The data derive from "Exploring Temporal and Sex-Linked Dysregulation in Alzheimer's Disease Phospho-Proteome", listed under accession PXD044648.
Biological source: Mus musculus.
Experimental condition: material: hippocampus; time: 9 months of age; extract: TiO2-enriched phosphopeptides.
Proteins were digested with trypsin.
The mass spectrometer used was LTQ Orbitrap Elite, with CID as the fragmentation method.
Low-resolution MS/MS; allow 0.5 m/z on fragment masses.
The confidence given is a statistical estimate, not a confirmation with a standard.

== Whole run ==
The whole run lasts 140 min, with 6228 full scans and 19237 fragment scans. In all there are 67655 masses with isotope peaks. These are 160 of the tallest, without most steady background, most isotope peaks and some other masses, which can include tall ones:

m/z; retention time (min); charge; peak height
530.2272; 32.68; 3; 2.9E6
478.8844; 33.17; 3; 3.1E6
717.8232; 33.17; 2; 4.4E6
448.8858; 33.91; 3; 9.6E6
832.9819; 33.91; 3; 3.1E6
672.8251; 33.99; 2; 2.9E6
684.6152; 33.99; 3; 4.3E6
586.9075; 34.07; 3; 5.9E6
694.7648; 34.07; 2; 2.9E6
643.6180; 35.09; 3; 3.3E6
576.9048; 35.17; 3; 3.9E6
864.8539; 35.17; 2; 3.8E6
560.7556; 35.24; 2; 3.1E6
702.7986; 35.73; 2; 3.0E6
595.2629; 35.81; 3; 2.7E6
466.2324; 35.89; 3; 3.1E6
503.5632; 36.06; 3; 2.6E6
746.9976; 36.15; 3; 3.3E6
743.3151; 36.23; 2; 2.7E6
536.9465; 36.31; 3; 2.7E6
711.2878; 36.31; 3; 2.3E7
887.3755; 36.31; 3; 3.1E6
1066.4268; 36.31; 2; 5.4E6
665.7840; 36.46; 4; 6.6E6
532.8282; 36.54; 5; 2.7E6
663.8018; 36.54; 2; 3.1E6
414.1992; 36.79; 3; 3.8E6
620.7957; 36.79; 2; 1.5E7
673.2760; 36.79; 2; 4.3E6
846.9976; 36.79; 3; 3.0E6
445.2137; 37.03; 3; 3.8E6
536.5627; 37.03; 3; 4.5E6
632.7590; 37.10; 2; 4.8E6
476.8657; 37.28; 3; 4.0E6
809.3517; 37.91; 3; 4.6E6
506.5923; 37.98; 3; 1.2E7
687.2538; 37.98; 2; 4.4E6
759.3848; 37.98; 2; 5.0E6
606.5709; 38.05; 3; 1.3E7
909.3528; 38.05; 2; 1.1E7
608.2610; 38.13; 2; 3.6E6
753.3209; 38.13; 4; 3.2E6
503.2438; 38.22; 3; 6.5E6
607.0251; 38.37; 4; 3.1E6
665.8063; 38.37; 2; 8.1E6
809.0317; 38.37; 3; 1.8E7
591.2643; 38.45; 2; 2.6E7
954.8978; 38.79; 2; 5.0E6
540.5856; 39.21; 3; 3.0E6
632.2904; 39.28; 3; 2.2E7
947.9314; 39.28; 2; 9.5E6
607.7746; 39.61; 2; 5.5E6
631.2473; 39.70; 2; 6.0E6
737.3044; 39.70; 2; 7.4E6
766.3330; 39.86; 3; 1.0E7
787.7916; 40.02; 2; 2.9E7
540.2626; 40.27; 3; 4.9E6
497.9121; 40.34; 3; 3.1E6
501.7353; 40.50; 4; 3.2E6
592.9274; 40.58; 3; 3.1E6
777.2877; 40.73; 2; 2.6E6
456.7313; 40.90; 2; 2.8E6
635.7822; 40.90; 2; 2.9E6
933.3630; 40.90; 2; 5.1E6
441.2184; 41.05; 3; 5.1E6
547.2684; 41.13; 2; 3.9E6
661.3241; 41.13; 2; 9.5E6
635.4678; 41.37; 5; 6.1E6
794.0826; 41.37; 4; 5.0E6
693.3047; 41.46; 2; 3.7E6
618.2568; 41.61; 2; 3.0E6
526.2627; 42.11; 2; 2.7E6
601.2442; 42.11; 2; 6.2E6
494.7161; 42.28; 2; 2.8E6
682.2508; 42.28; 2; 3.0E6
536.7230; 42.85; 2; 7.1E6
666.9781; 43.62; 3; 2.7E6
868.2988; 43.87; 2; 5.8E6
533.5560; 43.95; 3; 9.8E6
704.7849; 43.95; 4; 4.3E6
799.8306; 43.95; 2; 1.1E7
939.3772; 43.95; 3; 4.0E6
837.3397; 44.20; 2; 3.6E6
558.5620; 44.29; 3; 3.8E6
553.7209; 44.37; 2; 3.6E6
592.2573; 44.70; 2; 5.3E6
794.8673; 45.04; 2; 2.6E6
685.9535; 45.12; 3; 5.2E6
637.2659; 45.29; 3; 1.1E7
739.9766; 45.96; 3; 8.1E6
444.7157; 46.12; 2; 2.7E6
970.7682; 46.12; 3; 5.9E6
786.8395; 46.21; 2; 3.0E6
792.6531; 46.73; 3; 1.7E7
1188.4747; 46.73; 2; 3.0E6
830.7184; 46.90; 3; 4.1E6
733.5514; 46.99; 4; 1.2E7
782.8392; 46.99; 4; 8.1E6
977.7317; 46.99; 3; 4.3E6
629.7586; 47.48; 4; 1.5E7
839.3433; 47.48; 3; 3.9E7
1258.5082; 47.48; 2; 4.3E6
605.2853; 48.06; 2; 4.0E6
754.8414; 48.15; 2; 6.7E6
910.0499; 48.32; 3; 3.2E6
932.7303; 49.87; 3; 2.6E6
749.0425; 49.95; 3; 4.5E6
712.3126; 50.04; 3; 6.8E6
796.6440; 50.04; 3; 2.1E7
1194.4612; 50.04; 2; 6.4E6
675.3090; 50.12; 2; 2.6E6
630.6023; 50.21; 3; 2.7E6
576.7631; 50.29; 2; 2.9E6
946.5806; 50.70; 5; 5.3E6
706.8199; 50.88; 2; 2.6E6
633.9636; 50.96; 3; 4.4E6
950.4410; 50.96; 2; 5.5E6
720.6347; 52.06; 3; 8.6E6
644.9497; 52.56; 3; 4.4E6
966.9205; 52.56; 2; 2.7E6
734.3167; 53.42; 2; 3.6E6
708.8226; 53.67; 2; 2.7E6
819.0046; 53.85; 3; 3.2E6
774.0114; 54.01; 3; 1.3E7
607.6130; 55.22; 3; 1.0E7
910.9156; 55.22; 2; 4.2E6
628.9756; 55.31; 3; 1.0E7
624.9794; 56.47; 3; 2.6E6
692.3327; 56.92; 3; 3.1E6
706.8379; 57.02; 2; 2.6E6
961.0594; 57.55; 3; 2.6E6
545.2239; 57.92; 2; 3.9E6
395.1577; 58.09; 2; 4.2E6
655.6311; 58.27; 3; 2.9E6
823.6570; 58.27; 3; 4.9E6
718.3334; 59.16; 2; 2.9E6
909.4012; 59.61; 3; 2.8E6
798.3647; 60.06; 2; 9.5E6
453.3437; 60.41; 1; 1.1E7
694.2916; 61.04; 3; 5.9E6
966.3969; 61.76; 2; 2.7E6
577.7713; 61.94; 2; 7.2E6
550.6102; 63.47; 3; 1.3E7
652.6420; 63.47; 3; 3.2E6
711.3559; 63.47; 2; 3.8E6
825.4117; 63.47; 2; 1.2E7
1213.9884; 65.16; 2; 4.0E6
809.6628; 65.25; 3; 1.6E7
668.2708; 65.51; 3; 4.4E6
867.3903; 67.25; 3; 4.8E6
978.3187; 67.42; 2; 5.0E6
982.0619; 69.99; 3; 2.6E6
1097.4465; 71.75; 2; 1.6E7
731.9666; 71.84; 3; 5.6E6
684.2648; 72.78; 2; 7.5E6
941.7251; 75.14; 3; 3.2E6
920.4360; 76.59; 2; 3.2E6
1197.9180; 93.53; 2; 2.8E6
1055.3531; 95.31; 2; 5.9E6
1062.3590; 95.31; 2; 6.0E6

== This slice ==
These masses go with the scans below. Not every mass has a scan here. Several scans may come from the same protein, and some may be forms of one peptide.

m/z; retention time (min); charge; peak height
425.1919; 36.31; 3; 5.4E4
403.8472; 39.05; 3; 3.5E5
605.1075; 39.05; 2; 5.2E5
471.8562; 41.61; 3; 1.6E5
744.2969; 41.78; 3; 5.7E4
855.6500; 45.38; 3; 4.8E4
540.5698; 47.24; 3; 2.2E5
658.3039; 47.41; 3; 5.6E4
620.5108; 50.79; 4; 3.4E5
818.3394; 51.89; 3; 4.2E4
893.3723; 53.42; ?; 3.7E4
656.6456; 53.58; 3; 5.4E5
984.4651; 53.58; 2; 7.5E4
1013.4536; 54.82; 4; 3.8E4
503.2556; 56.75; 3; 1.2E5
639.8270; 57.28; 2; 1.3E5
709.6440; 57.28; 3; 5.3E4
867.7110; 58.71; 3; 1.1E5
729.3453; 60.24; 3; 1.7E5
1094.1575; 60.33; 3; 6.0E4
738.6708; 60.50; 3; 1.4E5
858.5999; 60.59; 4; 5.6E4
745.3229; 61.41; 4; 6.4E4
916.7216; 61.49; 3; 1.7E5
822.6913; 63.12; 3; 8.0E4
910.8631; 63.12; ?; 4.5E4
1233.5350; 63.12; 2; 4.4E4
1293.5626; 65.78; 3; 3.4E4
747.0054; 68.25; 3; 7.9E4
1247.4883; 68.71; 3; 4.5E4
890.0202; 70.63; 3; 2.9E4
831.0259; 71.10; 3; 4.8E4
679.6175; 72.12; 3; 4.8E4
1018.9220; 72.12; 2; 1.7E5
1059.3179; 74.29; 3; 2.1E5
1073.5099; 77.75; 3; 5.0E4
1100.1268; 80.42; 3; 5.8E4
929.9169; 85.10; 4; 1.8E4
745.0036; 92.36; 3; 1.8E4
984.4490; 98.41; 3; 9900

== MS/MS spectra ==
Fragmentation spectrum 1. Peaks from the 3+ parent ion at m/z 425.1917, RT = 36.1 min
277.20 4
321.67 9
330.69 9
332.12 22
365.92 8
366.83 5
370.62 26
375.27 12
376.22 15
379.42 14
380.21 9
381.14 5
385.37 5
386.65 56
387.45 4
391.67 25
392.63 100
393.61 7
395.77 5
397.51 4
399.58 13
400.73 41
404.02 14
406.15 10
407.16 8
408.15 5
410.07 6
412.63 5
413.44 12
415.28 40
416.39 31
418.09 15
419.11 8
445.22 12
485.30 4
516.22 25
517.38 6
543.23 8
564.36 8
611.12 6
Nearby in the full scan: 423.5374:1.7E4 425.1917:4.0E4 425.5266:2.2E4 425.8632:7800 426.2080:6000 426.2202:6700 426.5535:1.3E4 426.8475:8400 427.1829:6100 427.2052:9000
Marked peaks: 445.22 y5, 516.22 y6 +A, 332.12 y7 2+ +M(ox), 611.12 b5, 415.28 b7 2+ +M(ox)A, 564.36 b11 2+, 330.69 b6-H3PO4 2+, 406.15 b7-H2O 2+, 392.63 prec-H3PO4 3+, 517.38 y6 M+1
Putative peptide: RGS(ph)ETM(ox)AGAAVK (probable, 85%); alternatively RGSET(ph)M(ox)AGAAVK (outside chance, 10%)
The peaks do not settle the modification site.
Protein: NAD(P)H-hydrate epimerase (Naxe, Q8K4Z3)

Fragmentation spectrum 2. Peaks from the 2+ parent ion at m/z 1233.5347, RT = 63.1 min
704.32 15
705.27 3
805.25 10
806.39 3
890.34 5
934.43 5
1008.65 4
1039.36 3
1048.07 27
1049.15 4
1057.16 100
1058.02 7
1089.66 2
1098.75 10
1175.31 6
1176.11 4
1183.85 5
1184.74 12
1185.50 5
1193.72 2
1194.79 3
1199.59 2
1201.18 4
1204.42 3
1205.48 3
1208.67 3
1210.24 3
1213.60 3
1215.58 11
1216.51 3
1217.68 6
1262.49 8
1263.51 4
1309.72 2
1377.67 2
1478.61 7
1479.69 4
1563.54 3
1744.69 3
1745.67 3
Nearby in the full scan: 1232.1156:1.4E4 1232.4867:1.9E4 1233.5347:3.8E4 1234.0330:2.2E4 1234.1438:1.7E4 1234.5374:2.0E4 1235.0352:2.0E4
Marked peaks: 704.32 y6, 805.25 y7 +T, 934.43 y8 +E, 1262.49 y11 +TNL, 1377.67 y12 +D, 1478.61 y13 +T, 1008.65 y18 2+, 1057.16 y19 2+ +P, 1204.42 b11, 1048.07 y19-H2O 2+, 1098.75 y20-H3PO4 2+, 890.34 b9-H3PO4, 1563.54 b15-H3PO4, 1744.69 b16-H2O, 1184.74 prec-H3PO4 2+, 705.27 y6 M+1, 806.39 y7 M+1, 1263.51 y11 M+1, 1479.69 y13 M+1
Putative peptide: GDT(ph)PPPETITDTNLETPSDTER (probable, 85%)
Protein: Capping protein inhibiting regulator of actin like (Cracdl, E9Q3M9)

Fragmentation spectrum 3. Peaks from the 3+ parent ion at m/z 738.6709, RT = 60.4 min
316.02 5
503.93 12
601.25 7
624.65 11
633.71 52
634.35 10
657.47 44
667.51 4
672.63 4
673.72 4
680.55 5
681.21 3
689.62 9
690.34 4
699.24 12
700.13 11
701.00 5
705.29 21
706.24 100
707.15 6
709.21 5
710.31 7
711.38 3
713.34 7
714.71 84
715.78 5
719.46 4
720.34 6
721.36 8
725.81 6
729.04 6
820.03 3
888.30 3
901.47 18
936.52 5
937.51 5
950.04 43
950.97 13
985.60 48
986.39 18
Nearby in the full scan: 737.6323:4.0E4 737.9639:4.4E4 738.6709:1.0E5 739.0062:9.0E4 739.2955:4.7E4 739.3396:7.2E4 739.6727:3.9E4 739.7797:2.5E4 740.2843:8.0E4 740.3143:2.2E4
Marked peaks: 503.93 y10 2+, 710.31 y13 2+ +DMS(ph), 901.47 y16 2+ +PER, 950.04 y17 2+ +P, 633.71 y17 3+, 657.47 y18 3+ +A, 316.02 b3 +IMA, 936.52 y18-H3PO4 2+, 888.30 b17-H3PO4 2+, 985.60 y18 2+ or b19-H3PO4 2+, 706.24 prec-H3PO4 3+
Putative peptide: IMAPPERDMS(ph)PPEGDVAPPK (probable, 90%)
Protein: Capping protein inhibiting regulator of actin like (Cracdl, E9Q3M9)

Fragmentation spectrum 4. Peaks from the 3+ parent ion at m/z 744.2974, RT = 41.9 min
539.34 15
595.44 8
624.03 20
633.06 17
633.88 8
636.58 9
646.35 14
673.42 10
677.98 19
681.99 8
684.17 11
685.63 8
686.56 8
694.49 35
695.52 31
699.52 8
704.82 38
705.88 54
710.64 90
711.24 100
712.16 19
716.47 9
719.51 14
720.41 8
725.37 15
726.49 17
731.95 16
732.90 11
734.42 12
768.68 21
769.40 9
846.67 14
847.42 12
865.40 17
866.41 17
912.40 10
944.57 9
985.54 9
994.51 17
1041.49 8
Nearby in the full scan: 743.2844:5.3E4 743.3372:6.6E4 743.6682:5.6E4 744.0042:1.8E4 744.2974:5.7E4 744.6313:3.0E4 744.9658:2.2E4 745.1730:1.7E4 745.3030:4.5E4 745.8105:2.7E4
Marked peaks: 539.34 y5, 912.40 y8 +EDE, 1041.49 y9 +E, 846.67 b17-H3PO4 2+ or b16 2+, 985.54 b19-H2O 2+ or y18-H2O 2+, 994.51 y18 2+ or b19 2+, 711.24 prec-H3PO4 3+
Putative peptide: DGAHS(ph)GDPNSATEEDEPPTPK (uncertain, 45%); alternatively DGAHSGDPNS(ph)ATEEDEPPTPK (outside chance, 35%); alternatively DGAHSGDPNSAT(ph)EEDEPPTPK (outside chance, 5%)
The peaks do not settle the modification site.
Protein: TBC1 domain family member 9B (Tbc1d9b, Q5SVR0)

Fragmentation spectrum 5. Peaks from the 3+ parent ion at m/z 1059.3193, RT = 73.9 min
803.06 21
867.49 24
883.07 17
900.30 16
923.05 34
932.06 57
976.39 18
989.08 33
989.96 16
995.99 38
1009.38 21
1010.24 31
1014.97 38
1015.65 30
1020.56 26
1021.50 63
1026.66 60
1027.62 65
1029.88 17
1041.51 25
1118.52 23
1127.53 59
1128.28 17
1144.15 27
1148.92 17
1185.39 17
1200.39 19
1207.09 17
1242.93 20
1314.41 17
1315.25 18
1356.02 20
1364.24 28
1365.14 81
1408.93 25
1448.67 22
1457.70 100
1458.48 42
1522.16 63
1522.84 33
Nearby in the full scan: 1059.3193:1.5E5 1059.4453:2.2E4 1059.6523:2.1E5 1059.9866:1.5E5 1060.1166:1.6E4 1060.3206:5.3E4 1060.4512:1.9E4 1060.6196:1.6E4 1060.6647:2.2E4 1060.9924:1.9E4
Marked peaks: 923.05 y7, 1314.41 y10 +DFE, 1014.97 b8, 1144.15 b9 +E, 803.06 b13 2+, 867.49 b14 2+ +E, 932.06 b15 2+ +E, 989.08 b16 2+ +D, 1127.53 b18 2+ +FE, 1364.24 b22 2+, 1457.70 b23 2+ +W, 1522.16 b24 2+ +E, 1315.25 b22-H3PO4 2+, 883.07 b15-H3PO4 2+ or b7-NH3, 1026.66 prec-H3PO4 3+
Putative peptide: AIHS(ph)S(ph)DEDEDDDDEEDFEDDDEWED (probable, 90%)
Protein: Actin nucleation-promoting factor WASL (Wasl, Q91YD9)

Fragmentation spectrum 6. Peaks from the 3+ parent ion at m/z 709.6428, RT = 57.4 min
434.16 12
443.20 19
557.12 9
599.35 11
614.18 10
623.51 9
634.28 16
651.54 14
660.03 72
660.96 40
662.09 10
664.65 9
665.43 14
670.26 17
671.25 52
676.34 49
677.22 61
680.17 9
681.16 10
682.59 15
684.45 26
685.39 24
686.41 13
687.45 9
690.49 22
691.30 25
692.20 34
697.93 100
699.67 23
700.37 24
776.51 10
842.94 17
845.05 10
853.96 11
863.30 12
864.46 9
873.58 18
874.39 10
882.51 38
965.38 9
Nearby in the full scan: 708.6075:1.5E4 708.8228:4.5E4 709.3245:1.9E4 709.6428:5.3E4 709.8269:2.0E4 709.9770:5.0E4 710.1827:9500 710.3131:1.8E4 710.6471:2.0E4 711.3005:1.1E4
Marked peaks: 443.20 y4, 671.25 y6 +NN, 599.35 y11 2+, 853.96 y16 2+, 882.51 y17 2+ +G, 684.45 y13-H3PO4 2+, 557.12 y5 or b6-H2O, 677.22 prec-H3PO4 3+
Putative peptide: SYLGPGSTS(ph)PLDNSNNPNGR (probable, 85%)
Protein: Sodium-dependent neutral amino acid transporter SLC6A17 (Slc6a17, Q8BJI1)

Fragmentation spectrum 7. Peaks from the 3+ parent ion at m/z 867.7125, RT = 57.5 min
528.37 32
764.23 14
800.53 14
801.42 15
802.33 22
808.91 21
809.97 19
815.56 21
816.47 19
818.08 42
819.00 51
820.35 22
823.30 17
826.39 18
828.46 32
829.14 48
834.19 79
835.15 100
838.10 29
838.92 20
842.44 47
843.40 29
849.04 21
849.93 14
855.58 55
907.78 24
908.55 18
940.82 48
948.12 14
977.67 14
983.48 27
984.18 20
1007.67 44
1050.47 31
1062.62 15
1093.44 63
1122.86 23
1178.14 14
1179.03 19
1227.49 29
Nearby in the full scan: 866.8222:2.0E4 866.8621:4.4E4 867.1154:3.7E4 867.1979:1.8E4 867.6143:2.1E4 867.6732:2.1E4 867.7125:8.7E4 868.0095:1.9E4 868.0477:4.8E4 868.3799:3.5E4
Marked peaks: -
Putative peptide: no reliable match

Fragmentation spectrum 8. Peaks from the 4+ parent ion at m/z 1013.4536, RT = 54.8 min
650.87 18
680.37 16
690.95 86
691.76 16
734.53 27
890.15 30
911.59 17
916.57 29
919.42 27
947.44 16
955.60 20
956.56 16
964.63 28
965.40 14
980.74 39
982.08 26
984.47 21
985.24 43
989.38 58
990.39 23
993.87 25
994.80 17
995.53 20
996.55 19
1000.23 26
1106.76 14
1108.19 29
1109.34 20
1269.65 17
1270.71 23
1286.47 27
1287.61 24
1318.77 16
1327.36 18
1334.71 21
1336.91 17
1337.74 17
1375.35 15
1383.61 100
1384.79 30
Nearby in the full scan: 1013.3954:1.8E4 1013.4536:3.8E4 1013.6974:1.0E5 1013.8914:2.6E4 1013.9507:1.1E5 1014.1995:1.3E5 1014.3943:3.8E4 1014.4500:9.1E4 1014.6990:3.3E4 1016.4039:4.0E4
Marked peaks: 680.37 y6, 690.95 y12 2+, 734.53 y13 2+ +S, 1106.76 y20 2+, 1270.71 y23 2+ +VQT, 1334.71 y24 2+ +Q, 1286.47 b12, 1108.19 y21-H3PO4 2+, 1000.23 b9 or y19-H3PO4 2+, 989.38 prec-H3PO4 4+, 1287.61 b12 M+1
Putative peptide: NIQQDNSEAGTQPQVQTDGQQTSQSPPS(ph)PELTSEESK (uncertain, 45%); alternatively NIQQDNSEAGTQPQVQTDGQQTSQS(ph)PPSPELTSEESK (outside chance, 25%)
The peaks do not settle the modification site.
Protein: Heat shock protein 105 kDa (Hsph1, Q61699), if the peptide is right

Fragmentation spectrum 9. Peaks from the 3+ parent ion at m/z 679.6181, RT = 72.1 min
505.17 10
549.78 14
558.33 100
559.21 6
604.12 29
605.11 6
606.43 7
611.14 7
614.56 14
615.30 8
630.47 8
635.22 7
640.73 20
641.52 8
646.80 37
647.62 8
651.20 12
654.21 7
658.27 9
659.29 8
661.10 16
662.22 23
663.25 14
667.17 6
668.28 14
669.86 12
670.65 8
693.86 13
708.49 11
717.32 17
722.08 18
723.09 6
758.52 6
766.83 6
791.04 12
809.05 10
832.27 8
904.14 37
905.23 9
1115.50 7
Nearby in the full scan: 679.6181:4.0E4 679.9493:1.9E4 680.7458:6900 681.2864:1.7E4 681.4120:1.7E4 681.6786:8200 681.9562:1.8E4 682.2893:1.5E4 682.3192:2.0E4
Marked peaks: 505.17 y4, 604.12 y5 +V, 717.32 y6 +I, 832.27 y7 +D, 1115.50 y10 +PGE, 558.33 y10 2+, 614.56 y11 2+ +L, 658.27 y12 2+ +S, 693.86 y13 2+ +A, 758.52 y14 2+ +E, 651.20 b5, 722.08 b6 +A, 809.05 b7 +S, 661.10 b12 2+, 766.83 b14 2+ +IV, 904.14 b8-H2O, 668.28 b13-H3PO4 2+, 708.49 b13-H2O 2+, 646.80 prec-H3PO4 3+, 605.11 y5 M+1, 723.09 b6 M+1
Putative peptide: (pyro)-QNS(ph)EEASLPGEDIVEDNK (secure, 99%)
Protein: Potassium voltage-gated channel subfamily KQT member 2 (Kcnq2, Q9Z351)

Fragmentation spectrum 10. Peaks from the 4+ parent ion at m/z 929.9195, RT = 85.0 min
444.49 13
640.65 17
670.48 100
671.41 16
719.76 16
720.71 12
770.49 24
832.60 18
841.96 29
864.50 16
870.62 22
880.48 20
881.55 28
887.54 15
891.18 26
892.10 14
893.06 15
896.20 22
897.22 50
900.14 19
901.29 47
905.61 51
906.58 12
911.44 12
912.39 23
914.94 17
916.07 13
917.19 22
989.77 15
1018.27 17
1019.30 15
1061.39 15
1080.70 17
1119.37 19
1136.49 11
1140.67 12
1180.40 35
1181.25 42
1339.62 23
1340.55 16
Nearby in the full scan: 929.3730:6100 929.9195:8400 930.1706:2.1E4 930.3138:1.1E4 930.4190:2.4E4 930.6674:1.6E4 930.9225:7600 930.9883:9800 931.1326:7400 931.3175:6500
Marked peaks: 887.54 y9, 444.49 y9 2+, 1339.62 y13, 670.48 y13 2+, 770.49 y15 2+ +TV, 1018.27 y20 2+, 1061.39 y21 2+ +S, 1119.37 y22 2+ +D, 1136.49 b11, 989.77 b20 2+, 881.55 b18-H2O 2+, 891.18 b19-H3PO4 2+, 1080.70 b22-H2O 2+, 1180.40 b24-H2O 2+, 905.61 prec-H3PO4 4+, 1340.55 y13 M+1
Putative peptide: VGLVEDS(ph)PSTAGDGDDSPVVSLTVPSTS(ph)PPSSSGLSR (uncertain, 50%); alternatively VGLVEDSPS(ph)TAGDGDDSPVVSLTVPSTS(ph)PPSSSGLSR (outside chance, 10%); alternatively VGLVEDSPSTAGDGDDS(ph)PVVSLTVPSTS(ph)PPSSSGLSR (outside chance, 5%); alternatively VGLVEDS(ph)PSTAGDGDDSPVVSLTVPST(ph)SPPSSSGLSR (outside chance, 5%)
The peaks do not settle the modification site.
Protein: Phosphofurin acidic cluster sorting protein 1 (Pacs1, Q8K212), if the peptide is right

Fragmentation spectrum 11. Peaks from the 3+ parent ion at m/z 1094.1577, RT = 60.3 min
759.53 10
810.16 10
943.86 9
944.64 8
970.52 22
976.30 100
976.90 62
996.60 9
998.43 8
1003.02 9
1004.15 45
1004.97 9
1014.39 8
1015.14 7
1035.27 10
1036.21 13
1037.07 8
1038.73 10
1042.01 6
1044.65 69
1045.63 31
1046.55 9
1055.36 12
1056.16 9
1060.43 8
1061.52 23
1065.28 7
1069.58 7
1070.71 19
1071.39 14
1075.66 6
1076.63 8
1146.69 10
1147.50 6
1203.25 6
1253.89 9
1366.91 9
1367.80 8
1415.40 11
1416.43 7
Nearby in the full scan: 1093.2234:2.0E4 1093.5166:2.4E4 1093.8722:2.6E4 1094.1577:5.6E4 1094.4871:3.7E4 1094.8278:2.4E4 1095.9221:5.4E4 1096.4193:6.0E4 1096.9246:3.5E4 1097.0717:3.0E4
Marked peaks: 759.53 y13 2+, 810.16 y14 2+ +T, 1038.73 y18 2+, 1203.25 y21 2+ +ITD, 1253.89 y22 2+ +T, 1366.91 y24 2+ +PE, 1415.40 y25 2+ +P, 943.86 y25 3+, 976.30 y26 3+ +P, 1004.15 y27-H3PO4 3+, 1071.39 b10-H2O, 1146.69 y20 2+ or b21 2+
Putative peptide: GDT(ph)PPPETITDTNLETPSDTERQDQSVQK at M+1 (favoured, 80%)
Protein: Capping protein inhibiting regulator of actin like (Cracdl, E9Q3M9), if the peptide is right

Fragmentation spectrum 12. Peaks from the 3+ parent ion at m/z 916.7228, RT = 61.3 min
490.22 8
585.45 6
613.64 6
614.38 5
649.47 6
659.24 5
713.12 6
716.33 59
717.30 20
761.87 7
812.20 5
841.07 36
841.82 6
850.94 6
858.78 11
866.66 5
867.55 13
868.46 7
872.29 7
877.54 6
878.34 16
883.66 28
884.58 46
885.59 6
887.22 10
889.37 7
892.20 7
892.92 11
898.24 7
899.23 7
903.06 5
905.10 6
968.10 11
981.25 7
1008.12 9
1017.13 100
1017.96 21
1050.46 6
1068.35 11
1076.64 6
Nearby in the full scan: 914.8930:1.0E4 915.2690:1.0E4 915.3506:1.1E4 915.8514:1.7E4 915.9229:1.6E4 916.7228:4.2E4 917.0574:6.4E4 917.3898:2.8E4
Marked peaks: 490.22 y4, 716.33 y6 +PE, 585.45 y10 2+, 649.47 y12 2+ +AG, 841.07 y16 2+, 1076.64 y21 2+, 981.25 b9, 1068.35 b10 +S, 761.87 b15 2+, 1017.13 b20 2+, 812.20 b8-H3PO4, 892.20 b8-H2O, 968.10 b20-H3PO4 2+, 1008.12 b20-H2O 2+, 717.30 y6 M+1
Putative peptide: DGEQS(ph)PSEASPSAQAGPENIPEPMSR (favoured, 80%); alternatively DGEQSPS(ph)EASPSAQAGPENIPEPMSR (outside chance, 10%)
The peaks do not settle the modification site.
Protein: Trafficking protein particle complex subunit 12 (Trappc12, Q8K2L8)

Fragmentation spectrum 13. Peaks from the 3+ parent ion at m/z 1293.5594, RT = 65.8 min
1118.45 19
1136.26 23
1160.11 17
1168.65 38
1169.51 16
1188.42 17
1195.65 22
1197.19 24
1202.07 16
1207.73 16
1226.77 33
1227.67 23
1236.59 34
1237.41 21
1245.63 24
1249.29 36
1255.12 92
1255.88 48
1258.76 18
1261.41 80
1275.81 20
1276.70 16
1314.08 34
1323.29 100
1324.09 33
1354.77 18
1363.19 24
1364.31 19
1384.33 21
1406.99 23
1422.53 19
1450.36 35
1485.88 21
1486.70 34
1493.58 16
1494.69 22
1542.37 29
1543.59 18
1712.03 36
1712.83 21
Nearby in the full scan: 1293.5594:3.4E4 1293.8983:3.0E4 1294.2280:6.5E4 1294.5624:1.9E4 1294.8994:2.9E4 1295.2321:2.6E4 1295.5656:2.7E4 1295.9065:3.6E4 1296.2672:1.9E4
Marked peaks: 1236.59 y11, 1422.53 y13 +AD, 1493.58 y14 +A, 1168.65 y22 2+, 1323.29 y25 2+ +PPD, 1406.99 y26 2+ +S(ph), 1450.36 y27 2+ +S, 1542.37 y29 2+ +LA, 1712.03 y32 2+ +PEL, 1207.73 y34 3+ +PT, 1237.41 y11 M+1
Putative peptide: SNGPTPELLASS(ph)PPDNKSPDEATAADQESEDDLSASR (uncertain, 40%); alternatively SNGPTPELLASSPPDNKS(ph)PDEATAADQESEDDLSASR (outside chance, 25%); alternatively SNGPTPELLAS(ph)SPPDNKSPDEATAADQESEDDLSASR (outside chance, 5%)
The peaks do not settle the modification site.
Protein: FERM, ARHGEF and pleckstrin domain-containing protein 1 (Farp1, F8VPU2), if the peptide is right

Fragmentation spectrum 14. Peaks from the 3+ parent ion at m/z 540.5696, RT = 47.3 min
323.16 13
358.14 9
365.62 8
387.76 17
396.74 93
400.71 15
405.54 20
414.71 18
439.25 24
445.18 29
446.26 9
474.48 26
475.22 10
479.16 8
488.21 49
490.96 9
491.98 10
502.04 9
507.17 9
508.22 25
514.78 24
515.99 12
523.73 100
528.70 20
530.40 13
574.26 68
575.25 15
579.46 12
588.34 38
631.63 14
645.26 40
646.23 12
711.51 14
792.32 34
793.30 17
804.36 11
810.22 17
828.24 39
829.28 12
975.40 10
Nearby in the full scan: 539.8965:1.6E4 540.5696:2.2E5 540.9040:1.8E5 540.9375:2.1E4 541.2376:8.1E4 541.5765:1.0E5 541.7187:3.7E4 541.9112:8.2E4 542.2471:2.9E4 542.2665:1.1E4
Marked peaks: 358.14 y4, 445.18 y5 +S, 574.26 y6 +E, 645.26 y7 +A, 323.16 y7 2+, 792.32 y8 +F, 396.74 y8 2+, 475.22 b5, 828.24 b8 +S(ph)SV, 414.71 b8 2+, 975.40 b9 +F, 488.21 b9 2+, 523.73 b10 2+ +A, 588.34 b11 2+ +E, 387.76 y8-H2O 2+, 810.22 b8-H2O, 439.25 b9-H3PO4 2+, 479.16 b9-H2O 2+, 514.78 b10-H2O 2+, 365.62 b8-H3PO4 2+ or b7 2+, 631.63 b12 2+ or b13-H3PO4 2+, 508.22 prec-H3PO4 3+, 575.25 y6 M+1, 646.23 y7 M+1, 793.30 y8 M+1, 829.28 b8 M+1
Putative peptide: KDSGSS(ph)SVFAESPGGK (uncertain, 50%); alternatively KDSGS(ph)SSVFAESPGGK (outside chance, 20%); alternatively KDS(ph)GSSSVFAESPGGK (outside chance, 20%)
The peaks do not settle the modification site.
Protein: SRC kinase signaling inhibitor 1 (Srcin1, Q9QWI6)

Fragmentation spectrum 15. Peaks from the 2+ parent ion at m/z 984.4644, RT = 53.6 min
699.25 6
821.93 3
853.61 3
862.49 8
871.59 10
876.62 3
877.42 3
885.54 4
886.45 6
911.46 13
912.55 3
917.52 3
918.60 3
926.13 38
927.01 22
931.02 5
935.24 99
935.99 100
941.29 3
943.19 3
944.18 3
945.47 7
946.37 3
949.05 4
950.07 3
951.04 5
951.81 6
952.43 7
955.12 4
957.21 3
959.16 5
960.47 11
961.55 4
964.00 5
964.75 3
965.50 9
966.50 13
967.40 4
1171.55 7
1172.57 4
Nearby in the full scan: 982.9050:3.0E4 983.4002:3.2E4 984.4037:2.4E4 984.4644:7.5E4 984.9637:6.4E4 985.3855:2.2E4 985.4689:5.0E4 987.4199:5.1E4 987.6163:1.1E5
Marked peaks: 1171.55 y10, 911.46 b16 2+, 699.25 b7-H3PO4, 862.49 b16-H3PO4 2+, 935.24 prec-H3PO4 2+, 1172.57 y10 M+1
Putative peptide: GKEDEGT(ph)PIKEDIITDK (probable, 90%)
Protein: Sodium channel protein type 2 subunit alpha (Scn2a, B1AWN6)

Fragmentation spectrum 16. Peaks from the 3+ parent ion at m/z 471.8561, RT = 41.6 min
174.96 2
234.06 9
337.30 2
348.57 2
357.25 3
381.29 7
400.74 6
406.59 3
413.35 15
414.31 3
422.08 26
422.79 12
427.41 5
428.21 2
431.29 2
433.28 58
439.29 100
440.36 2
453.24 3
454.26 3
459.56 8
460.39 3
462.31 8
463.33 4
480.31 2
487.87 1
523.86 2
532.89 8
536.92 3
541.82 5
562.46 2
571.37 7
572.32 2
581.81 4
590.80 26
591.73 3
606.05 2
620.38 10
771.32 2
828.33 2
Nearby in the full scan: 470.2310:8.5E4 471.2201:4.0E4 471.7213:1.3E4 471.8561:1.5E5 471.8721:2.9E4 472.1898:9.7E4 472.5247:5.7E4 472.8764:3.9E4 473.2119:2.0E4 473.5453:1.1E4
Marked peaks: 234.06 y2 +SK, 480.31 y8 2+, 536.92 y9 2+ +I, 620.38 y10 2+ +S(ph), 590.80 b10 2+, 431.29 y8-H3PO4 2+, 571.37 y10-H3PO4 2+, 357.25 b4-H3PO4, 541.82 b10-H3PO4 2+, 581.81 b10-H2O 2+, 439.29 prec-H3PO4 3+
Putative peptide: SSS(ph)IS(ph)SIDKDSK (favoured, 75%); alternatively SSS(ph)ISS(ph)IDKDSK (outside chance, 15%)
The peaks do not settle the modification site.
Protein: Syntaxin-binding protein 5-like (Stxbp5l, Q5DQR4)

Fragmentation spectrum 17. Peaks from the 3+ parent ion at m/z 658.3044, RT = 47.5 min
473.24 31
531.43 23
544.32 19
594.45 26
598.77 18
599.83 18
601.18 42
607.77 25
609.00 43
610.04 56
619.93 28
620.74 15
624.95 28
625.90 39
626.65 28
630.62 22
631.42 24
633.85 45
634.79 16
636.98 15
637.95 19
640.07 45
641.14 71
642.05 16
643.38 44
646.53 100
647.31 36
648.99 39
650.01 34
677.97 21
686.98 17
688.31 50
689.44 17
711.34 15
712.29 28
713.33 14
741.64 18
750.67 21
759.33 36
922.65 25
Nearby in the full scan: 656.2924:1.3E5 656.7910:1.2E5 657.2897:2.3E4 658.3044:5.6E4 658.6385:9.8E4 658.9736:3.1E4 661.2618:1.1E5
Marked peaks: 473.24 y4, 544.32 y5 +A, 601.18 y6 +G, 688.31 y7 +S, 759.33 y8 +A, 531.43 y11 2+ +SSQ, 631.42 y13 2+ +SL, 712.29 b6, 607.77 b11 2+, 643.38 b12 2+ +A, 750.67 b15 2+ +SGA, 598.77 b11-H2O 2+, 594.45 b12-H3PO4 2+, 637.95 b13-H3PO4 2+, 686.98 b13 2+ or y14-H2O 2+, 625.90 prec-H3PO4 3+, 689.44 y7 M+1, 713.33 b6 M+1
Putative peptide: SAKS(ph)EESLSSQASGAGLQR (uncertain, 45%); alternatively S(ph)AKSEESLSSQASGAGLQR (outside chance, 30%); alternatively SAKSEES(ph)LSSQASGAGLQR (outside chance, 10%)
The peaks do not settle the modification site.
Protein: Rho GTPase-activating protein 33 (Arhgap33, Q80YF9)

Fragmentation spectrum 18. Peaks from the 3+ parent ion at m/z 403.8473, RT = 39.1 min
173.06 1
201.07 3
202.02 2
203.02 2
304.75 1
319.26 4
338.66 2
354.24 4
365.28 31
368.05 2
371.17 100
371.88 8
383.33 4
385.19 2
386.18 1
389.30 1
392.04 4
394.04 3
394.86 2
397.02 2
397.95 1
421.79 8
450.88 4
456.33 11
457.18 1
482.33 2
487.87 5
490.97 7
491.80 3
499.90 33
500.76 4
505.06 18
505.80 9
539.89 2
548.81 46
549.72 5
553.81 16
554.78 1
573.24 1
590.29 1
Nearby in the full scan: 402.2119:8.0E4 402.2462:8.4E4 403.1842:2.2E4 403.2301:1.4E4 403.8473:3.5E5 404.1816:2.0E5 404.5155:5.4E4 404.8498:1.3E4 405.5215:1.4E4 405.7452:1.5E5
Marked peaks: 365.28 y6 2+, 421.79 y7 2+ +L, 505.06 y8 2+ +S(ph), 548.81 y9 2+ +S, 201.07 b2 +LS, 368.05 b3 +S(ph), 319.26 b5 2+ +LR, 456.33 y8-H3PO4 2+, 499.90 y9-H3PO4 2+, 383.33 b4-H3PO4, 371.17 prec-H3PO4 3+
Putative peptide: LSS(ph)LRASTS(ph)K (uncertain, 50%); alternatively LSS(ph)LRAS(ph)TSK (outside chance, 30%); alternatively LSS(ph)LRAST(ph)SK (outside chance, 15%)
The peaks do not settle the modification site.
Protein: Small ribosomal subunit protein eS6 (Rps6, P62754)

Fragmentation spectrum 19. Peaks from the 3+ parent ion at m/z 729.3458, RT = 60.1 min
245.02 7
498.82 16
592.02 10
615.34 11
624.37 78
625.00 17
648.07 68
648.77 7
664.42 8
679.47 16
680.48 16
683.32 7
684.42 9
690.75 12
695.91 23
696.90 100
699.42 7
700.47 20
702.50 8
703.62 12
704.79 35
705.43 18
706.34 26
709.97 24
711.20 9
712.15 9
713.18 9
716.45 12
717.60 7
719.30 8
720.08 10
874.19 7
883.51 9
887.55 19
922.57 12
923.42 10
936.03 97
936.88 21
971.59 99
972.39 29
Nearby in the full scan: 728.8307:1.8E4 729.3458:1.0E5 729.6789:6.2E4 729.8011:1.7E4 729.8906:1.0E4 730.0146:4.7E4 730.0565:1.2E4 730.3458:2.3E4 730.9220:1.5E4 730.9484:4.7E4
Marked peaks: 683.32 y7, 498.82 y10 2+ +PSE, 887.55 y16 2+, 936.03 y17 2+ +P, 624.37 y17 3+, 648.07 y18 3+ +A, 245.02 b2 +IM, 922.57 y18-H3PO4 2+, 703.62 b13-H3PO4 2+, 874.19 b17-H3PO4 2+, 592.02 y16 3+ or y17-H3PO4 3+, 971.59 y18 2+ or b19-H3PO4 2+, 696.90 prec-H3PO4 3+
Putative peptide: IMAPPERDLS(ph)PSEGDVAPPK (probable, 85%)
Protein: Capping protein inhibiting regulator of actin like (Cracdl, E9Q3M9)

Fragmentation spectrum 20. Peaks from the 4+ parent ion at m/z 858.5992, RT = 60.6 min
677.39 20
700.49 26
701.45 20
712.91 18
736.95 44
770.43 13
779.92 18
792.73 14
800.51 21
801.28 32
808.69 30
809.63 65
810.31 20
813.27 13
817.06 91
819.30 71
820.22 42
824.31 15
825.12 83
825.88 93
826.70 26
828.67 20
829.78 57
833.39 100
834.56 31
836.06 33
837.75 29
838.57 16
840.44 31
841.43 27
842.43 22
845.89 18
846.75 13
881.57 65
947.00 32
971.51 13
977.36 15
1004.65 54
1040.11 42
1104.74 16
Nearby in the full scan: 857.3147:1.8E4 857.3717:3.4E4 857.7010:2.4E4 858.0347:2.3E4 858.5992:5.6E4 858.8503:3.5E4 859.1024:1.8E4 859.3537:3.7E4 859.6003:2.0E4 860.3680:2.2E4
Marked peaks: 977.36 y9, 881.57 y15 2+, 947.00 y16 2+ +M, 1004.65 y17 2+ +D, 1040.11 y18 2+ +A, 1104.74 y19 2+ +E, 800.51 b7, 836.06 b15 2+, 971.51 b17-H2O 2+, 736.95 y19 3+ or y13 2+
Putative peptide: VPTEEEDGS(ph)SLEADMEC(cam)PNQRPTESSDVDK (uncertain, 40%); alternatively VPTEEEDGSS(ph)LEADMEC(cam)PNQRPTESSDVDK (uncertain, 40%); alternatively VPT(ph)EEEDGSSLEADMEC(cam)PNQRPTESSDVDK (outside chance, 10%)
The peaks do not settle the modification site.
Protein: Heat shock protein 105 kDa (Hsph1, Q61699)

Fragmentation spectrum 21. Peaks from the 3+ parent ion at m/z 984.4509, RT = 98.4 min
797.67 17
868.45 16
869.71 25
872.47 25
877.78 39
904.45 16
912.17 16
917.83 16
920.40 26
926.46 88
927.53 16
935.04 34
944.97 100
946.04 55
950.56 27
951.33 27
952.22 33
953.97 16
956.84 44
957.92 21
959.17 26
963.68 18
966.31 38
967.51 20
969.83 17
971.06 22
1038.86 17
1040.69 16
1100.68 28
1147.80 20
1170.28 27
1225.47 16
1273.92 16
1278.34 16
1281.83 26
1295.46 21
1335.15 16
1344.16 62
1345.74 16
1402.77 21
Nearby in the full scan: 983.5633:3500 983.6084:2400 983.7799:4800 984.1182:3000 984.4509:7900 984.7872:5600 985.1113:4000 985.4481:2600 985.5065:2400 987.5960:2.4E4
Marked peaks: 872.47 y7, 1100.68 y9 +VE, 920.40 y15 2+, 971.06 y16 2+ +T, 869.71 b15 2+, 926.46 b16 2+ +I, 1040.69 b18 2+ +VE, 1225.47 b21 2+ +LQE, 877.78 b16-H3PO4 2+, 952.22 prec-H3PO4 3+
Putative peptide: RLS(ph)N(deam)GSIDSTDDT(ph)SQIVELQELLEK (outside chance, 15%); alternatively RLSNGS(ph)IDSTDDTS(ph)QIVELQELLEK at M+1 (outside chance, 10%); alternatively RLS(ph)NGSIDSTDDTS(ph)QIVELQELLEK at M+1 (outside chance, 10%); alternatively RLSNGSIDS(ph)TDDTS(ph)QIVELQELLEK at M+1 (outside chance, 5%)
Protein: Liprin-alpha-2 (Ppfia2, Q8BSS9), if the peptide is right

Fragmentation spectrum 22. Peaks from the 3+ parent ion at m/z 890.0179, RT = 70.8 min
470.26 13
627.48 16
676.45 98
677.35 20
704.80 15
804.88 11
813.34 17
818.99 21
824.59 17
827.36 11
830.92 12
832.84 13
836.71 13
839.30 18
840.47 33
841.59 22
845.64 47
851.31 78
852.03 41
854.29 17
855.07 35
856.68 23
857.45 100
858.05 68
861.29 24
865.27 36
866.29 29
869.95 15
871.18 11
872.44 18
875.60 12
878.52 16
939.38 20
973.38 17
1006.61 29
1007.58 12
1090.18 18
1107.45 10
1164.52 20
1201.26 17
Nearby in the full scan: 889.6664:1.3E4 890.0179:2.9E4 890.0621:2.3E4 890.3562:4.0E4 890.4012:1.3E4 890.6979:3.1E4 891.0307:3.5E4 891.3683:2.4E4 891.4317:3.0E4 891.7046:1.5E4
Marked peaks: 827.36 y6, 1006.61 y17 2+, 1090.18 y18 2+ +S(ph), 939.38 y7-NH3, 865.27 b7-NH3, 872.44 b16-H3PO4 2+, 857.45 prec-H3PO4 3+
Putative peptide: EC(cam)SLS(ph)PKSTS(ph)PPPSPEVWAES(ph)R (outside chance, 10%); alternatively EC(cam)SLS(ph)PKS(ph)TS(ph)PPPSPEVWAESR (outside chance, 5%); alternatively EC(cam)SLS(ph)PKSTSPPPS(ph)PEVWAES(ph)R (outside chance, 5%); alternatively EC(cam)SLSPKSTS(ph)PPPS(ph)PEVWAES(ph)R (outside chance, 5%)
The peaks do not settle the modification site.
Protein: Dematin (Dmtn, Q9WV69), if the peptide is right

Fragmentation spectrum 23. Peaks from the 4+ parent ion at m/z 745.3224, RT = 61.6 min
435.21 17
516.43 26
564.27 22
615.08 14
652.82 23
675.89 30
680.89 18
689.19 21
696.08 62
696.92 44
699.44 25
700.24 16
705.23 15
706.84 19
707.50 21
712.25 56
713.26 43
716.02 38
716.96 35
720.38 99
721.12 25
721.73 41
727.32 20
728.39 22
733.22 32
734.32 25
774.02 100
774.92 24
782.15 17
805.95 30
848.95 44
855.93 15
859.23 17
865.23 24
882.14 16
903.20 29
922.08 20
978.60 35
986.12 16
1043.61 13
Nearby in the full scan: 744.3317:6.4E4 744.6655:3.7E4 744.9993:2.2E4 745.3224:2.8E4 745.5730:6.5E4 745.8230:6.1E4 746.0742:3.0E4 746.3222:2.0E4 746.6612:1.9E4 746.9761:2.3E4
Marked peaks: 435.21 y3 +YPR, 564.27 y4 +E, 865.23 y7 +DDA, 675.89 b13 2+, 922.08 b17 2+, 615.08 b17 3+, 652.82 b18 3+ +L, 782.15 b22 3+, 848.95 b24 3+ +AE, 805.95 b23 3+ or y14-H2O 2+, 978.60 b18 2+ or b10, 721.12 prec-H3PO4 4+
Putative peptide: DPGGRGEPDPERSS(ph)PPMLSADDAEYPR (favoured, 65%); alternatively DPGGRGEPDPERSSPPMLS(ph)ADDAEYPR (outside chance, 15%); alternatively DPGGRGEPDPERS(ph)SPPMLSADDAEYPR (outside chance, 10%)
The peaks do not settle the modification site.
Protein: SRC kinase signaling inhibitor 1 (Srcin1, Q9QWI6)

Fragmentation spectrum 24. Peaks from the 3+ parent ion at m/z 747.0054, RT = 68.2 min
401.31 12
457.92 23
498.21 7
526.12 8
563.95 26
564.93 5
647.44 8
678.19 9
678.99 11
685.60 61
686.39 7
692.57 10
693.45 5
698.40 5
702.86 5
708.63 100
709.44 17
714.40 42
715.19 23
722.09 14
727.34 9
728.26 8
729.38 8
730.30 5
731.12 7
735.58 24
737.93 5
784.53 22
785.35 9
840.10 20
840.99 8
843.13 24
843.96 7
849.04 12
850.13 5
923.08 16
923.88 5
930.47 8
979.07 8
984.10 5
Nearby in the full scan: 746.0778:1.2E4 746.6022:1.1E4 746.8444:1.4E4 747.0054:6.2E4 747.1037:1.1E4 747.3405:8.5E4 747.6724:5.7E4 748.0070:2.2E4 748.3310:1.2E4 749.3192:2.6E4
Marked peaks: 401.31 y8 2+, 930.47 y9 +E, 727.34 b5, 984.10 b18-H3PO4 2+, 784.53 b6 or y8-NH3, 714.40 prec-H3PO4 3+
Putative peptide: YRT(ph)PEGFYSKEAAVGPAC(cam)R (favoured, 70%); alternatively YRTPEGFYS(ph)KEAAVGPAC(cam)R (outside chance, 10%)
The peaks do not settle the modification site.
Protein: M.musculus H19 mRNA (H19, Q61638)

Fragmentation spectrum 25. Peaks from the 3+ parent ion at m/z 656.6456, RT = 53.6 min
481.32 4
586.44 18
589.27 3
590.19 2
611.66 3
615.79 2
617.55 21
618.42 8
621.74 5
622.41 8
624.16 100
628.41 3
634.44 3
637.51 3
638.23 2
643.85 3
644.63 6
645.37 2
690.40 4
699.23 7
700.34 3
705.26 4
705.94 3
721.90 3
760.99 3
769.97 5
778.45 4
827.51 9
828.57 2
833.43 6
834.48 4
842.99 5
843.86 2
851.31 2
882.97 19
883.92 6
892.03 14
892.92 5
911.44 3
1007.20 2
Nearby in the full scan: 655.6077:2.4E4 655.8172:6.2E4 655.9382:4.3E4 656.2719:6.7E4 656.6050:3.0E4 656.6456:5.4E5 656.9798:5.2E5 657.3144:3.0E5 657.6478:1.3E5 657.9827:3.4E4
Marked peaks: 589.27 y5, 833.43 y7 +ED, 586.44 y10 2+ +PIK, 769.97 y13 2+ +EGT(ph), 827.51 y14 2+ +D, 892.03 y15 2+ +E, 690.40 b12 2+, 911.44 b16 2+, 778.45 y14-H3PO4 2+, 842.99 y15-H3PO4 2+, 882.97 y15-H2O 2+, 699.23 b7-H3PO4, 624.16 prec-H3PO4 3+, 700.34 b7-H3PO4 M+1, 834.48 y7 M+1
Putative peptide: GKEDEGT(ph)PIKEDIITDK (secure, 99%)
Protein: Sodium channel protein type 2 subunit alpha (Scn2a, B1AWN6)

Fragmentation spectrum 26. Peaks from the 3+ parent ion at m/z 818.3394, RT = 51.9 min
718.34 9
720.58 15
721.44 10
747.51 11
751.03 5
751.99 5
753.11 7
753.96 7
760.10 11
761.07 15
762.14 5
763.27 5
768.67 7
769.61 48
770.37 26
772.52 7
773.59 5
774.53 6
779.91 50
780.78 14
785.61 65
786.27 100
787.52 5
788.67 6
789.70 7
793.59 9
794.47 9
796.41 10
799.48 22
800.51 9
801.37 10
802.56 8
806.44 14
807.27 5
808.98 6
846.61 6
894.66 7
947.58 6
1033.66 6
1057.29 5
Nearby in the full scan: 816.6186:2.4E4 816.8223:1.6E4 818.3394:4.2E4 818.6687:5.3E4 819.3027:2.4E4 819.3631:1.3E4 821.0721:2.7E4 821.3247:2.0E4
Marked peaks: 718.34 y7, 806.44 y15 2+, 769.61 b22 3+, 785.61 prec-H3PO4 3+
Putative peptide: DS(ph)GKGDSDFNDSDSDISGDALKK (outside chance, 35%); alternatively DSGKGDS(ph)DFNDSDSDISGDALKK (outside chance, 30%); alternatively DSGKGDSDFNDS(ph)DSDISGDALKK (outside chance, 10%); alternatively DSGKGDSDFNDSDS(ph)DISGDALKK (outside chance, 10%)
The peaks do not settle the modification site.
Protein: Protocadherin-8 (Pcdh8, Q7TSK3)

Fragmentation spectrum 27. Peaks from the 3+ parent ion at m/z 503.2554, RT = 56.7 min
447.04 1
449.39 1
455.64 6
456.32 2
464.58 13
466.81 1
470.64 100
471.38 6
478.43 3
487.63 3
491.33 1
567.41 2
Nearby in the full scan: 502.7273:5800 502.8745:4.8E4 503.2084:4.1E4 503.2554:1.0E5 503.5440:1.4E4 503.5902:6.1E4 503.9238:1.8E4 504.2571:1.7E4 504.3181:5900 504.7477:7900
Marked peaks: 470.64 prec-H3PO4 3+
Putative peptide: S(ph)PNTAILIKDEAR (uncertain, 55%)
Protein: SRC kinase signaling inhibitor 1 (Srcin1, Q9QWI6), if the peptide is right

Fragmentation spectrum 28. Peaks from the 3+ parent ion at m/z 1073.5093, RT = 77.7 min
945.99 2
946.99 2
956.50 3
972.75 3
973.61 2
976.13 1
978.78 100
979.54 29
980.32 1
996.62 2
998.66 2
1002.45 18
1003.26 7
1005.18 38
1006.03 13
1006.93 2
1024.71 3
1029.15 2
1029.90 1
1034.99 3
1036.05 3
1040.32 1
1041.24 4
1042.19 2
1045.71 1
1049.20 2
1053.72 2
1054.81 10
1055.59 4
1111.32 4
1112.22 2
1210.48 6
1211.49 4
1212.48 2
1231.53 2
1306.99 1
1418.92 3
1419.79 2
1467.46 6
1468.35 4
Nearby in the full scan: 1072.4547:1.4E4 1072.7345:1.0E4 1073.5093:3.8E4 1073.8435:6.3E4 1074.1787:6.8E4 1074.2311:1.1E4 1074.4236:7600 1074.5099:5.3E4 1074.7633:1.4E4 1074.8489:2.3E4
Marked peaks: 1005.18 y18 2+, 1054.81 y19 2+ +V, 1467.46 y26 2+, 978.78 y26 3+, 1210.48 b11, 1002.45 y27 3+ or y28-H3PO4 3+, 1211.49 b11 M+1
Putative peptide: DVAPPMEEEIVPGNDTTS(ph)PKETETTLPIK (uncertain, 60%); alternatively DVAPPMEEEIVPGNDTT(ph)SPKETETTLPIK (outside chance, 5%); alternatively DVAPPMEEEIVPGNDTTSPKETETT(ph)LPIK (outside chance, 5%); alternatively DVAPPMEEEIVPGNDT(ph)TSPKETETTLPIK (outside chance, 5%)
The peaks do not settle the modification site.
Protein: Microtubule-associated protein 4 (Map4, P27546), if the peptide is right

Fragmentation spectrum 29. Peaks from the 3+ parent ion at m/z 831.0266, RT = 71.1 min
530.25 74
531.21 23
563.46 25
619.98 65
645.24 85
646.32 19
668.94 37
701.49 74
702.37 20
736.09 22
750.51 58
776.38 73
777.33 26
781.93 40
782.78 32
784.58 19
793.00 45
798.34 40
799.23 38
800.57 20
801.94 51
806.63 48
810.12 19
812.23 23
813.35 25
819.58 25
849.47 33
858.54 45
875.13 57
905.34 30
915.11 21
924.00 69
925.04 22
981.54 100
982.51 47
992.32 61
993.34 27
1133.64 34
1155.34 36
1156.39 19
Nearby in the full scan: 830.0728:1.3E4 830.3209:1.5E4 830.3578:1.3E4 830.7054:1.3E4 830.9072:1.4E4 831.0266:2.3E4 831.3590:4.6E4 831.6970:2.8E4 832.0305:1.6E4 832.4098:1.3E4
Marked peaks: 530.25 y4, 645.24 y5 +D, 776.38 y6 +M, 905.34 y7 +E, 992.32 y8 +S, 1155.34 y9 +Y, 668.94 b11 2+, 750.51 b12 2+ +Y, 858.54 b14 2+ +SE, 924.00 b15 2+ +M, 981.54 b16 2+ +D, 563.46 b10-H3PO4 2+, 619.98 b11-H3PO4 2+, 701.49 b12-H3PO4 2+, 875.13 b15-H3PO4 2+, 849.47 y14-H3PO4 2+ or b14-H2O 2+, 798.34 prec-H3PO4 3+, 531.21 y4 M+1, 646.32 y5 M+1, 777.33 y6 M+1, 993.34 y8 M+1, 1156.39 y9 M+1
Putative peptide: LQNLRAS(ph)C(cam)EALYSEMDPEER (probable, 90%)
Protein: Voltage-dependent N-type calcium channel subunit alpha (Cacna1b, A2AIR7)

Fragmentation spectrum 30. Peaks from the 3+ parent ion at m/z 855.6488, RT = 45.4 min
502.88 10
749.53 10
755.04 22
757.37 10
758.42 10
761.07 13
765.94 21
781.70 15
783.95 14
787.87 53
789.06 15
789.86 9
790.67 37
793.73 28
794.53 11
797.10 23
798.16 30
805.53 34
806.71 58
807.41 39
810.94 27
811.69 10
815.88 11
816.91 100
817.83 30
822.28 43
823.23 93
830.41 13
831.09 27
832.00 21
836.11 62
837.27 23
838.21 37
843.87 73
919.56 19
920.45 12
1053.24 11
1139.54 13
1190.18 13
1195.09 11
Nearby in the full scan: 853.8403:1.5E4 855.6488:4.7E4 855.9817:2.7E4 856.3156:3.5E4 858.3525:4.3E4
Marked peaks: 836.11 y6, 790.67 y14 2+, 919.56 y16 2+ +PC(cam), 1053.24 y18 2+ +TS(ph), 1139.54 y20 2+ +GD, 1190.18 y21 2+ +T, 793.73 y21 3+, 502.88 y8 2+ or y13-H2O 3+, 781.70 b15 2+ or y14-H2O 2+, 823.23 prec-H3PO4 3+, 837.27 y6 M+1
Putative peptide: VSTGDTS(ph)PC(cam)GTEDSSPAS(ph)PMHER (uncertain, 45%); alternatively VSTGDTS(ph)PC(cam)GTEDSS(ph)PASPMHER (outside chance, 15%); alternatively VSTGDT(ph)SPC(cam)GTEDSSPAS(ph)PMHER (outside chance, 5%)
The peaks do not settle the modification site.
Protein: Uncharacterized protein KIAA0930 homolog (Q3UE31), if the peptide is right

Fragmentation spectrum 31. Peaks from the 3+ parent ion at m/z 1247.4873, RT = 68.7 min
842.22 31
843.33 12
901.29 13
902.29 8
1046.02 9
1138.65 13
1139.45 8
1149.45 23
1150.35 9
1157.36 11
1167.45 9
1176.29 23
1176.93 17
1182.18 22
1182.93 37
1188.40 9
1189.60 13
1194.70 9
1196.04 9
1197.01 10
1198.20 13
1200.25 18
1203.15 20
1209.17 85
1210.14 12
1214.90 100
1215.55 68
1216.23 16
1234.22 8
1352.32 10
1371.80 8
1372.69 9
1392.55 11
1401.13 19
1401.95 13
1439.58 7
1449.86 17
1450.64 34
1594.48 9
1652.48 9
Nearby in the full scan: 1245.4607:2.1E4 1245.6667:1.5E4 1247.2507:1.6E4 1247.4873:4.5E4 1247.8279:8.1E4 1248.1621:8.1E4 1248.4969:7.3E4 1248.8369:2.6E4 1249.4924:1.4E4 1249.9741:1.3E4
Marked peaks: 901.29 y8, 1449.86 y25 2+, 842.22 b8, 1594.48 b15, 1138.65 b21 2+, 1196.04 y21-H3PO4 2+, 1392.55 y24-H2O 2+, 1371.80 b25-H3PO4 2+, 1189.60 y31 3+ or b32 3+, 1214.90 prec-H3PO4 3+, 843.33 b8 M+1, 902.29 y8 M+1
Putative peptide: SSHQDATDPEALWGVHQTEADS(ph)TS(ph)EGPEDEAQR (outside chance, 35%); alternatively SSHQDATDPEALWGVHQTEADST(ph)S(ph)EGPEDEAQR (outside chance, 15%); alternatively SSHQDATDPEALWGVHQTEADS(ph)T(ph)SEGPEDEAQR (outside chance, 15%); alternatively SSHQDATDPEALWGVHQT(ph)EADSTS(ph)EGPEDEAQR (outside chance, 10%)
The peaks do not settle the modification site.
Protein: Inverted formin-2 (Inf2, Q0GNC1), if the peptide is right

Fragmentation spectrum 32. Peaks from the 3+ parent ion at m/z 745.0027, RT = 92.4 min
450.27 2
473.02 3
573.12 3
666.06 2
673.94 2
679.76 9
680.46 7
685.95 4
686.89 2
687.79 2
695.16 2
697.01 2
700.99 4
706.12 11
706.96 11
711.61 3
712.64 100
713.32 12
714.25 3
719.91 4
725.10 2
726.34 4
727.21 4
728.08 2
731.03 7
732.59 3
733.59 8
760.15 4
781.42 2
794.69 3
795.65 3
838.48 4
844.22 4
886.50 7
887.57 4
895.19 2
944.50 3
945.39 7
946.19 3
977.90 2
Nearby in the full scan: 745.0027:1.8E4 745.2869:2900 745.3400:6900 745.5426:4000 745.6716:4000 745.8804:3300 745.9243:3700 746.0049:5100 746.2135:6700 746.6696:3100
Marked peaks: 781.42 y7, 944.50 y8 +Y, 450.27 b4-H3PO4, 712.64 prec-H3PO4 3+
Putative peptide: (pyro)-QRS(ph)LS(ph)TSGESLYHVLGLDK (outside chance, 30%); alternatively (pyro)-QRS(ph)LSTS(ph)GESLYHVLGLDK (outside chance, 15%); alternatively (pyro)-QRS(ph)LSTSGES(ph)LYHVLGLDK (outside chance, 10%); alternatively (pyro)-QRSLS(ph)TS(ph)GESLYHVLGLDK (outside chance, 10%)
The peaks do not settle the modification site.
Protein: DnaJ homolog subfamily C member 5 (Dnajc5, P60904), if the peptide is right

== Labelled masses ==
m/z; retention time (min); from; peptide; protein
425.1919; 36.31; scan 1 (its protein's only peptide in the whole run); RGS(ph)ETM(ox)AGAAVK (site uncertain); Naxe (rests on one peptide)
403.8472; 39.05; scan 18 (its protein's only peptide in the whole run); LSS(ph)LRASTS(ph)K (site uncertain); Rps6 (rests on one peptide)
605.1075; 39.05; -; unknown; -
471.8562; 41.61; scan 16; SSS(ph)IS(ph)SIDKDSK (site uncertain); Stxbp5l
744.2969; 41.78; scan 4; DGAHS(ph)GDPNSATEEDEPPTPK (site uncertain); Tbc1d9b
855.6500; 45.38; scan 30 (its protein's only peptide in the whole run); VSTGDTS(ph)PC(cam)GTEDSSPAS(ph)PMHER (only a guess); Uncharacterized protein KIAA0930 homolog (Q3UE31), if the peptide is right (rests on one peptide)
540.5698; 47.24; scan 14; KDSGSS(ph)SVFAESPGGK (site uncertain); Srcin1
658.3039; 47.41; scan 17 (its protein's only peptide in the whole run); SAKS(ph)EESLSSQASGAGLQR (site uncertain); Arhgap33 (rests on one peptide)
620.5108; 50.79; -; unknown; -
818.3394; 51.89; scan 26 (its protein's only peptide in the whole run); DS(ph)GKGDSDFNDSDSDISGDALKK (site uncertain); Pcdh8 (rests on one peptide)
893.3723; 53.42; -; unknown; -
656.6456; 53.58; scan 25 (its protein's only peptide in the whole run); GKEDEGT(ph)PIKEDIITDK; Scn2a (rests on one peptide)
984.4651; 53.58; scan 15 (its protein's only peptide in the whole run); GKEDEGT(ph)PIKEDIITDK; Scn2a (rests on one peptide)
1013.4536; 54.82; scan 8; NIQQDNSEAGTQPQVQTDGQQTSQSPPS(ph)PELTSEESK (only a guess); Hsph1, if the peptide is right
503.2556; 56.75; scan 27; S(ph)PNTAILIKDEAR (uncertain); Srcin1, if the peptide is right
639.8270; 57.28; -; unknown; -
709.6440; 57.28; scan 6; SYLGPGSTS(ph)PLDNSNNPNGR; Slc6a17
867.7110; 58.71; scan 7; unknown; -
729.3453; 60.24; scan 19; IMAPPERDLS(ph)PSEGDVAPPK; Cracdl
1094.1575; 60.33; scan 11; GDT(ph)PPPETITDTNLETPSDTERQDQSVQK at M+1 (uncertain); Cracdl, if the peptide is right
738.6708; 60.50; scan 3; IMAPPERDMS(ph)PPEGDVAPPK; Cracdl
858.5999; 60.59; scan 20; VPTEEEDGS(ph)SLEADMEC(cam)PNQRPTESSDVDK (site uncertain); Hsph1
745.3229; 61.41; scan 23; DPGGRGEPDPERSS(ph)PPMLSADDAEYPR (site uncertain); Srcin1
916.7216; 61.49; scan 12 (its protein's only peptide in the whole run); DGEQS(ph)PSEASPSAQAGPENIPEPMSR (site uncertain); Trappc12 (rests on one peptide)
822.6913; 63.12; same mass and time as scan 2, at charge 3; GDT(ph)PPPETITDTNLETPSDTER; Cracdl
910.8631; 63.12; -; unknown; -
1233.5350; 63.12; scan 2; GDT(ph)PPPETITDTNLETPSDTER; Cracdl
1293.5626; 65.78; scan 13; SNGPTPELLASS(ph)PPDNKSPDEATAADQESEDDLSASR (only a guess); Farp1, if the peptide is right
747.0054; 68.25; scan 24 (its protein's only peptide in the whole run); YRT(ph)PEGFYSKEAAVGPAC(cam)R (site uncertain); H19 (rests on one peptide)
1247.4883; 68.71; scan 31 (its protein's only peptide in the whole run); SSHQDATDPEALWGVHQTEADS(ph)TS(ph)EGPEDEAQR (only a guess); Inf2, if the peptide is right (rests on one peptide)
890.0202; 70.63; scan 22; EC(cam)SLS(ph)PKSTS(ph)PPPSPEVWAES(ph)R (only a guess); Dmtn, if the peptide is right
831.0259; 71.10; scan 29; LQNLRAS(ph)C(cam)EALYSEMDPEER; Cacna1b
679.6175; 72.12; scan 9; (pyro)-QNS(ph)EEASLPGEDIVEDNK; Kcnq2
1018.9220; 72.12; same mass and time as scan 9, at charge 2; (pyro)-QNS(ph)EEASLPGEDIVEDNK; Kcnq2
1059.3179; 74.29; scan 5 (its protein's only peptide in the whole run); AIHS(ph)S(ph)DEDEDDDDEEDFEDDDEWED; Wasl (rests on one peptide)
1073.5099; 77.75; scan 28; DVAPPMEEEIVPGNDTTS(ph)PKETETTLPIK (uncertain); Map4, if the peptide is right
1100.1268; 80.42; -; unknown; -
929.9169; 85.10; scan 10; VGLVEDS(ph)PSTAGDGDDSPVVSLTVPSTS(ph)PPSSSGLSR (only a guess); Pacs1, if the peptide is right
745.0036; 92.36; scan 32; (pyro)-QRS(ph)LS(ph)TSGESLYHVLGLDK (only a guess); Dnajc5, if the peptide is right
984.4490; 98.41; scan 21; RLS(ph)N(deam)GSIDSTDDT(ph)SQIVELQELLEK (only a guess); Ppfia2, if the peptide is right

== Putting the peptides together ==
- Scans 2, 3 and 19: 3 peptides of Capping protein inhibiting regulator of actin like (Cracdl, E9Q3M9). These scans cover residues 498-517, 603-622 and 658-679 of its 1175 residues. Scan 11 may belong here too.
- Scans 14 and 23: 2 peptides of SRC kinase signaling inhibitor 1 (Srcin1, Q9QWI6). These scans cover residues 34-60 and 577-592 of its 1250 residues. Scan 27 may belong here too.